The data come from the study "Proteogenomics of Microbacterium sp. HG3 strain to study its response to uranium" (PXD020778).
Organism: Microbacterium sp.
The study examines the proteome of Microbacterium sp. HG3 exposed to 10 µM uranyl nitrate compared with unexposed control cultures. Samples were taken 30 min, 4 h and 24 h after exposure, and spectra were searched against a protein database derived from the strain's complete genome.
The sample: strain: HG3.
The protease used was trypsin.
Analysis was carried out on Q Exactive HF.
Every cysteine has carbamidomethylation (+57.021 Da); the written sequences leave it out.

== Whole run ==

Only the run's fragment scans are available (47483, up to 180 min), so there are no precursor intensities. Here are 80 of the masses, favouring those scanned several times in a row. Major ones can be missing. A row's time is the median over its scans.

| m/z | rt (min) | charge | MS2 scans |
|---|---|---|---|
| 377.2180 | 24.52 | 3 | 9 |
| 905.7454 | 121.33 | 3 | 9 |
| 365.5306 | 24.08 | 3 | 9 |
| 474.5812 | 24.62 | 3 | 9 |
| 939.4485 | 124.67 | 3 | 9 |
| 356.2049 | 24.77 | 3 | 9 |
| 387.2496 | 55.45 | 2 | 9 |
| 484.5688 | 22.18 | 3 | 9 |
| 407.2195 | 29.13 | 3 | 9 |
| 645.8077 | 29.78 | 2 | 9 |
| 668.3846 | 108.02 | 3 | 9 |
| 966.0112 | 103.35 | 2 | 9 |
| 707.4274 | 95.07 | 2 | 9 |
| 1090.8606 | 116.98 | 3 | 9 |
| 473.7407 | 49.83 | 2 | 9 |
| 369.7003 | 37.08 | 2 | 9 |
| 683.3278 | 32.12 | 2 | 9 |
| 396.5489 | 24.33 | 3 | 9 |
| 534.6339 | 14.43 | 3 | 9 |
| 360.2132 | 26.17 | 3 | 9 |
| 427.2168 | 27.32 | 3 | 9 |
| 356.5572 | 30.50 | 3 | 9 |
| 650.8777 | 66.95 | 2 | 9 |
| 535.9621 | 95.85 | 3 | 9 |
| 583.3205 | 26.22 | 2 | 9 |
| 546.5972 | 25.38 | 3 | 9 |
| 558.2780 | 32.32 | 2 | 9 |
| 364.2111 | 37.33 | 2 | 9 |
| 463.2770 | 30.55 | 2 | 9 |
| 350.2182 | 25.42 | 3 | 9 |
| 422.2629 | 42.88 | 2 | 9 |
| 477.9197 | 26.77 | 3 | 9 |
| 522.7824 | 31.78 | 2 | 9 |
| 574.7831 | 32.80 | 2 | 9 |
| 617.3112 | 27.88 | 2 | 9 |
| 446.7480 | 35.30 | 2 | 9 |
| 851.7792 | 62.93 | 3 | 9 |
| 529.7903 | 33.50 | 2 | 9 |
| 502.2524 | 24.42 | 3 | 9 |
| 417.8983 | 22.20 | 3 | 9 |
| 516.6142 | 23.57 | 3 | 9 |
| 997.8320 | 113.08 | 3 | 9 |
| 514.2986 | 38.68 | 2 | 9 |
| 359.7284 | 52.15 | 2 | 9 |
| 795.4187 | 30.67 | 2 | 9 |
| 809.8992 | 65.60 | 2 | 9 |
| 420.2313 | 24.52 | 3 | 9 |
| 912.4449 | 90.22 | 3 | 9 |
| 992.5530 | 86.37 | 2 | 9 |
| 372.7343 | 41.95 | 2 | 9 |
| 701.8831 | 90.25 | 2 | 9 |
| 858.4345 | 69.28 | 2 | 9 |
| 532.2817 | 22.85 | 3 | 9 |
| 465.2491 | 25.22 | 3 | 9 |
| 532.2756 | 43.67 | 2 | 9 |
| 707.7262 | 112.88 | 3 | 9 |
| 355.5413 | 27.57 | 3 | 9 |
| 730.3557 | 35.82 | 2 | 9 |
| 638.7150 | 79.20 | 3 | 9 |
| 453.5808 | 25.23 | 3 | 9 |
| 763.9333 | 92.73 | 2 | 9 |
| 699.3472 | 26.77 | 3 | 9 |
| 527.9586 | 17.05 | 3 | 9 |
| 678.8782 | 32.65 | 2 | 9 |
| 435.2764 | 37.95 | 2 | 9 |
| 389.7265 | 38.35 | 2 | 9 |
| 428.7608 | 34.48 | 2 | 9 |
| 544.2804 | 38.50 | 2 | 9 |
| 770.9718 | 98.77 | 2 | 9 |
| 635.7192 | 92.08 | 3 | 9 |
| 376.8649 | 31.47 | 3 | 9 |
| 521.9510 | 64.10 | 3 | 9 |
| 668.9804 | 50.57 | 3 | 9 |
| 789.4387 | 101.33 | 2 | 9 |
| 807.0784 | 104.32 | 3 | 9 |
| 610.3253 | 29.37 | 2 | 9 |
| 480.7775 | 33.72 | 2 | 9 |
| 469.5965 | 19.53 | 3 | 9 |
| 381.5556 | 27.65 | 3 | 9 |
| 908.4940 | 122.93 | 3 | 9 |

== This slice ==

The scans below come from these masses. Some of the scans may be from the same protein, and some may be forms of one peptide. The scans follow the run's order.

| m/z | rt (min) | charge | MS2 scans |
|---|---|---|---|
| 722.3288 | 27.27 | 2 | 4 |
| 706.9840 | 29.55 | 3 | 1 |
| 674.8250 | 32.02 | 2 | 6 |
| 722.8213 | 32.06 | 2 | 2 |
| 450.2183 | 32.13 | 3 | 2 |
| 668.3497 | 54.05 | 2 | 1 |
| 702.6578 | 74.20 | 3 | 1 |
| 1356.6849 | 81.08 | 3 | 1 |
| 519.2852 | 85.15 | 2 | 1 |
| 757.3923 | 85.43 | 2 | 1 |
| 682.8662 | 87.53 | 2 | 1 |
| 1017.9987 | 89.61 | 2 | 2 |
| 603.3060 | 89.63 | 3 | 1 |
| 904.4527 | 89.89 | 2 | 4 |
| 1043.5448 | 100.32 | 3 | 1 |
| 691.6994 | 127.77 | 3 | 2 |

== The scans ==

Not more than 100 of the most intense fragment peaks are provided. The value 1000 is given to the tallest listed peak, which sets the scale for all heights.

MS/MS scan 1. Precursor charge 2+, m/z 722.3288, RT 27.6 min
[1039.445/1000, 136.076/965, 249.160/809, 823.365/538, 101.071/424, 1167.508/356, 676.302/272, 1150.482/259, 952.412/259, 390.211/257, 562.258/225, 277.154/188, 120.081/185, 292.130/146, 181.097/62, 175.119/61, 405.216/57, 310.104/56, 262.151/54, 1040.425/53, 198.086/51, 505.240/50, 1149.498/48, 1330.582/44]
Peak annotations:
175.119,y1 +R
262.151,y2 +S
390.211,y3 +Q
505.240,y4 +D
562.258,y5 +G
676.302,y6 +N
823.365,y7 +F
952.412,y8 +E
1039.445,y9 +S
1167.508,y10 +Q
1330.582,y11 +Y
277.154,b2 +LY
405.216,b3 +Q
1149.498,y10-H2O
1150.482,y10-NH3
249.160,a2
292.130,internal YQ
101.071,Imm-Q
120.081,Imm-F
136.076,Imm-Y
Proposed sequence: LYQSEFNGDQSR, confident
From: Uncharacterized protein (NMQ05_09175, A0ACD4BBW7, Microbacterium maritypicum)

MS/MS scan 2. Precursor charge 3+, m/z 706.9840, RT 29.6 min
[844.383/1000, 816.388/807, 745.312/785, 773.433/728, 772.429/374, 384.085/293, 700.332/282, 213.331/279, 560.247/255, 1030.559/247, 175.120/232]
Peak annotations:
175.120,y1 +R
700.332,y5
745.312,b7
844.383,b8 +V
816.388,a8
Proposed sequence: TRADDEGVPTETM(ox)AQYYR, possible

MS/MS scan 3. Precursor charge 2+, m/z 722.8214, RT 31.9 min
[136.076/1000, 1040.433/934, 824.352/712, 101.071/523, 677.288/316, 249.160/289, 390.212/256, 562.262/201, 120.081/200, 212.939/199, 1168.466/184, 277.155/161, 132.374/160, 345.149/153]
Compared with scan 1, the neutral mass is about 0.99 Da heavier. Shared peaks include scan 1's b2, y3 and y5. Shifted by that mass: that scan's y6 to 677.288, y7 to 824.352, y9 to 1040.433.
Peak annotations:
390.212,y3 +QSR
562.262,y5 +GD
677.288,y6 +N(deam)
824.352,y7 +F
1040.433,y9 +SE
277.155,b2 +LY
249.160,a2
101.071,Imm-Q
120.081,Imm-F
136.076,Imm-Y
Proposed sequence: LYQSEFN(deam)GDQSR, confident
From: Uncharacterized protein (NMQ05_09175, A0ACD4BBW7, Microbacterium maritypicum)

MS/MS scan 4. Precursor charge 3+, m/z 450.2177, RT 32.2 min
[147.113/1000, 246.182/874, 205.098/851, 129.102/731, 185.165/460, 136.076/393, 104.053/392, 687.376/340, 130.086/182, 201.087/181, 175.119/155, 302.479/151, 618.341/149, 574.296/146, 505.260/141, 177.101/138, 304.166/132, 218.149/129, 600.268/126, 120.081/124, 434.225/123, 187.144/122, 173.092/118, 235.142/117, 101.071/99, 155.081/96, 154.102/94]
Peak annotations:
147.113,y1 +K
218.149,y2 +A
434.225,y4 +SE
505.260,y5 +A
618.341,y6 +I
201.087,b2 +AE
600.268,b6
129.102,y1-H2O
130.086,y1-NH3
173.092,a2
101.071,Imm-Q
104.053,Imm-M
Proposed sequence: AEEAQAMIASEAK, confident

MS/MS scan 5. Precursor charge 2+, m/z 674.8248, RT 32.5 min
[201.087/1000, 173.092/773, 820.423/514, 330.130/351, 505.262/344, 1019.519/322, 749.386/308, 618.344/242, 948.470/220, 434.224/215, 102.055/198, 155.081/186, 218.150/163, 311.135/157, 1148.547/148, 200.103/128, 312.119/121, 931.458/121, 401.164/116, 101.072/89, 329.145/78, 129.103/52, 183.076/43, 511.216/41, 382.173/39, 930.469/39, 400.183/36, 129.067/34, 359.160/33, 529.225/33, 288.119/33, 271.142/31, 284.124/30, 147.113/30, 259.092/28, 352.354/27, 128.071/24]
The same neutral mass as scan 4, in a different charge state and at about the same time. Recurring here: that scan's b2, y1, y2, y4, y5 and y6.
Peak annotations:
147.113,y1 +K
218.150,y2 +A
434.224,y4 +SE
505.262,y5 +A
618.344,y6 +I
749.386,y7 +M
820.423,y8 +A
1019.519,y10 +AQ
201.087,b2 +AE
330.130,b3 +E
401.164,b4 +A
529.225,b5 +Q
129.103,y1-H2O
930.469,y9-H2O
931.458,y9-NH3
183.076,b2-H2O
312.119,b3-H2O
511.216,b5-H2O
173.092,a2
200.103,internal AQ
259.092,internal EE
271.142,internal AQA
288.119,internal ASE
311.135,internal EAQ-H2O
329.145,internal EAQ
400.183,internal EAQA
101.072,Imm-Q
102.055,Imm-E
Proposed sequence: AEEAQAMIASEAK, confident

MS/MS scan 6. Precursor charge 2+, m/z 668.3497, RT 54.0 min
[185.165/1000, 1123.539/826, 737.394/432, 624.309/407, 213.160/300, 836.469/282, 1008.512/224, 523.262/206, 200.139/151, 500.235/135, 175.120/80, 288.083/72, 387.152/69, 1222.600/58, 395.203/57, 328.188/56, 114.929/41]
Peak annotations:
175.120,y1 +R
395.203,y3 +YG
523.262,y5 +GA
624.309,y6 +T
737.394,y7 +I
836.469,y8 +V
1008.512,y10 +GD
1123.539,y11 +D
1222.600,y12 +V
213.160,b2 +LV
328.188,b3 +D
500.235,b5 +GD
185.165,a2
288.083,internal DGD
387.152,internal VDGD
Proposed sequence: LVDGDVITGAYGR, confident

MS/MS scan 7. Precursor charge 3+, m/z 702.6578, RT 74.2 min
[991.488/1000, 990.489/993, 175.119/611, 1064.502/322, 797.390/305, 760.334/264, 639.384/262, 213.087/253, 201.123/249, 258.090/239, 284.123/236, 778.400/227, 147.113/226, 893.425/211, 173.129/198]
Peak annotations:
147.113,y1 +K
778.400,y7
893.425,y8 +D
990.489,y9 +P
760.334,b8
284.123,internal PDA
991.488,y9 iso1
Proposed sequence: AVSEGANMPCVPDAVDAFQK, probable

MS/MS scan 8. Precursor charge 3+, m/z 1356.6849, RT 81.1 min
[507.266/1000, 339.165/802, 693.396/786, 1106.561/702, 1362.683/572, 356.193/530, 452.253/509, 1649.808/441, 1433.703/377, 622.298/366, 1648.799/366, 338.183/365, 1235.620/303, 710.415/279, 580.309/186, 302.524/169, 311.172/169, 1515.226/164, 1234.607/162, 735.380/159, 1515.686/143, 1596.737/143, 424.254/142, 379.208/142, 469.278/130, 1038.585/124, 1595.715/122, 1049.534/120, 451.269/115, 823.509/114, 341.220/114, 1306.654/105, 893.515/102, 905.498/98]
Peak annotations: none
Proposed sequence: unknown

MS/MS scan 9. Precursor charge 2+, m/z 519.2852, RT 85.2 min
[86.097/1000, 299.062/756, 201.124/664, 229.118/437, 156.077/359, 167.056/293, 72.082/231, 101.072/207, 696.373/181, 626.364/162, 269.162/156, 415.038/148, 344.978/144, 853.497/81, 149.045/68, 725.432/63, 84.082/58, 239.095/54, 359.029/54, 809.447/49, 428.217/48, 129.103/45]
Peak annotations:
156.077,y1 +H
269.162,y2 +L
696.373,y7
809.447,y8 +L
229.118,b2 +DL
201.124,a2
86.097,Imm-L/I
Proposed sequence: DLLGEAGILH, probable
From: DUF2183 domain-containing protein (F6W70_09725, A0AAD4A0I6, Microbacterium maritypicum)

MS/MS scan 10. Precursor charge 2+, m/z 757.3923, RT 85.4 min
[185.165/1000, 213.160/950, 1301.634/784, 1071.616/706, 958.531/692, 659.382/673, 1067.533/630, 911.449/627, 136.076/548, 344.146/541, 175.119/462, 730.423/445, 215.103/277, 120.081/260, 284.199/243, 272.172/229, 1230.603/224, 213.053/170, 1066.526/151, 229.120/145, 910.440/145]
Peak annotations: none
Proposed sequence: unidentified
Part of the spectrum fits: VDEVIDLAGIGSVAR/2 at m/z 757.42, with y1 175.119, b2 215.103, b3 344.146, y7 659.382, y8 730.423, y10 958.531, y11 1071.616

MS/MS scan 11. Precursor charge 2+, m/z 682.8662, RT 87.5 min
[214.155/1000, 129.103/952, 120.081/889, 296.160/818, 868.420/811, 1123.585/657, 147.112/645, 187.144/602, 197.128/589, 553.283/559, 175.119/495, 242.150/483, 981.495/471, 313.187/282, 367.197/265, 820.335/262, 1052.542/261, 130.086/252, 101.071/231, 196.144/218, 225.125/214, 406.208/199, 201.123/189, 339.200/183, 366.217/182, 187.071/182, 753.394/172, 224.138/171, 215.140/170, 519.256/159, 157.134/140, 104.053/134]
Peak annotations:
147.112,y1 +K
406.208,y4 +GAM
553.283,y5 +F
753.394,y7 +TV
868.420,y8 +D
981.495,y9 +I
1052.542,y10 +A
1123.585,y11 +A
242.150,b2 +QL
313.187,b3 +A
129.103,y1-H2O
130.086,y1-NH3
224.138,b2-H2O
225.125,b2-NH3
296.160,b3-NH3
366.217,b4-H2O
367.197,b4-NH3
101.071,a1
214.155,a2
201.123,internal TV
104.053,Imm-M
120.081,Imm-F
Proposed sequence: QLAAIDTVFGAMK, confident

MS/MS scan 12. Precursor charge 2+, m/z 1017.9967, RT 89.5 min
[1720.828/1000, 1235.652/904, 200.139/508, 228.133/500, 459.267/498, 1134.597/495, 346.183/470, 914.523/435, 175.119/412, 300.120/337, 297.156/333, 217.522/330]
Peak annotations:
175.119,y1 +R
346.183,y3 +GN
459.267,y4 +L
914.523,y8
1134.597,y10 +GY
1235.652,y11 +T
1720.828,y16
228.133,b2 +QV
297.156,b3-H2O
200.139,a2
300.120,internal PSD
Proposed sequence: QVSPSDADTGYGLWVLGNR, probable

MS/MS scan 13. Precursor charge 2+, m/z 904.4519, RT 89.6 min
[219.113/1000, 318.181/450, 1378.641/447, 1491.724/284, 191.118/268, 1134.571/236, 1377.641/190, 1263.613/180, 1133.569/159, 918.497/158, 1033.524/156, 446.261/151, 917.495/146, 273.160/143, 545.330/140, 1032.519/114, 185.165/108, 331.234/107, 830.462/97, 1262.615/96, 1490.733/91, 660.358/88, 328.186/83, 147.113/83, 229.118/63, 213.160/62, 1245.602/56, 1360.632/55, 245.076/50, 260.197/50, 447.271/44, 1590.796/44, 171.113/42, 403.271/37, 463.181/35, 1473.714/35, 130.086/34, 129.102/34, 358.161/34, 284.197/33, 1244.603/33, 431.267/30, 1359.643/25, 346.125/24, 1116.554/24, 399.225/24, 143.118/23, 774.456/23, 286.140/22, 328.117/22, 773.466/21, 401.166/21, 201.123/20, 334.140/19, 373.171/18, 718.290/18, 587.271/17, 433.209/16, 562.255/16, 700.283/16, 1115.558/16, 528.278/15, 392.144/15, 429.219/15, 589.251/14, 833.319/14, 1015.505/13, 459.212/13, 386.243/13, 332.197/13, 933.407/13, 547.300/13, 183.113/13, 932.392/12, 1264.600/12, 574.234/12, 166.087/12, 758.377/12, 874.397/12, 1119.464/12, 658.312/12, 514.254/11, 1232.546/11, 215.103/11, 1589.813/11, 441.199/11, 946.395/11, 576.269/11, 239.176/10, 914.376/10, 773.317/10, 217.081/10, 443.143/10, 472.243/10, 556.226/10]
Peak annotations:
147.113,y1 +K
260.197,y2 +L
331.234,y3 +A
446.261,y4 +D
545.330,y5 +V
660.358,y6 +D
830.462,y8 +GL
917.495,y9 +S
1032.519,y10 +D
1133.569,y11 +T
1262.615,y12 +E
1377.641,y13 +D
1490.733,y14 +L
219.113,b2 +FA
318.181,b3 +V
431.267,b4 +L
129.102,y1-H2O
130.086,y1-NH3
1115.558,y11-H2O
1244.603,y12-H2O
528.278,b5-H2O
758.377,b7-H2O
191.118,a2
403.271,a4
143.118,internal AV-CO
171.113,internal AV
185.165,internal VL-CO
201.123,internal LD-CO
213.160,internal VL
215.103,internal DV
217.081,internal TD
229.118,internal LD
245.076,internal DE
284.197,internal AVL
286.140,internal GLD
328.117,internal DET-H2O
328.186,internal VLD
346.125,internal DET
358.161,internal LDE
373.171,internal DSGL
399.225,internal AVLD
401.166,internal DVDA
459.212,internal LDET
918.497,y9 iso1
Proposed sequence: FAVLDETDSGLDVDALK, confident

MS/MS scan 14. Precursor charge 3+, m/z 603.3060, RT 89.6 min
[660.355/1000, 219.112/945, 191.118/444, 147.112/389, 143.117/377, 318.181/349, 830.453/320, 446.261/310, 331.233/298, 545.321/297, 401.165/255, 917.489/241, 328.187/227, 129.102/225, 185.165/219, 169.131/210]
Same neutral mass as scan 13, in a different charge state and at about the same time. Shared peaks include scan 13's b3, y1, y3, y4, y5, y6, y8 and y9.
Peak annotations:
147.112,y1 +K
331.233,y3 +AL
446.261,y4 +D
545.321,y5 +V
660.355,y6 +D
830.453,y8 +GL
917.489,y9 +S
219.112,b2 +FA
318.181,b3 +V
129.102,y1-H2O
191.118,a2
328.187,internal VLD
401.165,internal DVDA
Proposed sequence: FAVLDETDSGLDVDALK, confident

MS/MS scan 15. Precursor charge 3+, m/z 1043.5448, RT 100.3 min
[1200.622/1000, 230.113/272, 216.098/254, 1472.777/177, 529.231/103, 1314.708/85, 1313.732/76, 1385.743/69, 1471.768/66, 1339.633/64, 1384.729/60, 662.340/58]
Peak annotations:
662.340,y6
1200.622,y11
1384.729,y13 +AI
1471.768,y14 +S
216.098,b2 +NT
529.231,b5-H2O
230.113,internal ASA
1385.743,y13 iso1
Proposed sequence: NTETTPIAVTAETASAVSAIPNVEVTTVADR, possible

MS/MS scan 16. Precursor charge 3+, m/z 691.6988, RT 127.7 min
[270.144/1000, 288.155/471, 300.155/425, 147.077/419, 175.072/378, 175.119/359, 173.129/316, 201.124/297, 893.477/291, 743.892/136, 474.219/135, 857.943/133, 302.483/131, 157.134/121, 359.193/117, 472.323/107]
Peak annotations:
175.119,y1 +R
472.323,y4 +ALI
743.892,y13++
857.943,y15++ +DI
893.477,y16++ +A
175.072,b2 +SS
288.155,b3 +L
359.193,b4 +A
474.219,b5 +D
270.144,b3-H2O
147.077,a2
173.129,internal SL-CO
201.124,internal SL
300.155,internal LAD
Proposed sequence: SSLADIVTDADREVEALIR, probable

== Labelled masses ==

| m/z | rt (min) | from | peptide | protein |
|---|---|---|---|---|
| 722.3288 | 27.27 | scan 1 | LYQSEFNGDQSR | Uncharacterized protein (A0ACD4BBW7) |
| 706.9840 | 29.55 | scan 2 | TRADDEGVPTETM(ox)AQYYR (uncertain) | - |
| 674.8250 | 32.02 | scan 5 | AEEAQAMIASEAK | - |
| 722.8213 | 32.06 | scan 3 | LYQSEFN(deam)GDQSR | Uncharacterized protein (A0ACD4BBW7) |
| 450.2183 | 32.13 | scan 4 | AEEAQAMIASEAK | - |
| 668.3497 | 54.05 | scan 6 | LVDGDVITGAYGR | - |
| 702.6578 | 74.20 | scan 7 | AVSEGANMPCVPDAVDAFQK | - |
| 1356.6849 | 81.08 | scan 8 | unknown | - |
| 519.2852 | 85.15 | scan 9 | DLLGEAGILH | DUF2183 domain-containing protein (A0AAD4A0I6) |
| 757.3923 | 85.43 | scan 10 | unknown | - |
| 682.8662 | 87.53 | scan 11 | QLAAIDTVFGAMK | - |
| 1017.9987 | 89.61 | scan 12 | QVSPSDADTGYGLWVLGNR | - |
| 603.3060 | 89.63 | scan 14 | FAVLDETDSGLDVDALK | - |
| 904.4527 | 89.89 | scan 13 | FAVLDETDSGLDVDALK | - |
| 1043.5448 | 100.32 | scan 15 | NTETTPIAVTAETASAVSAIPNVEVTTVADR (uncertain) | - |
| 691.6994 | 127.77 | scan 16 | SSLADIVTDADREVEALIR | - |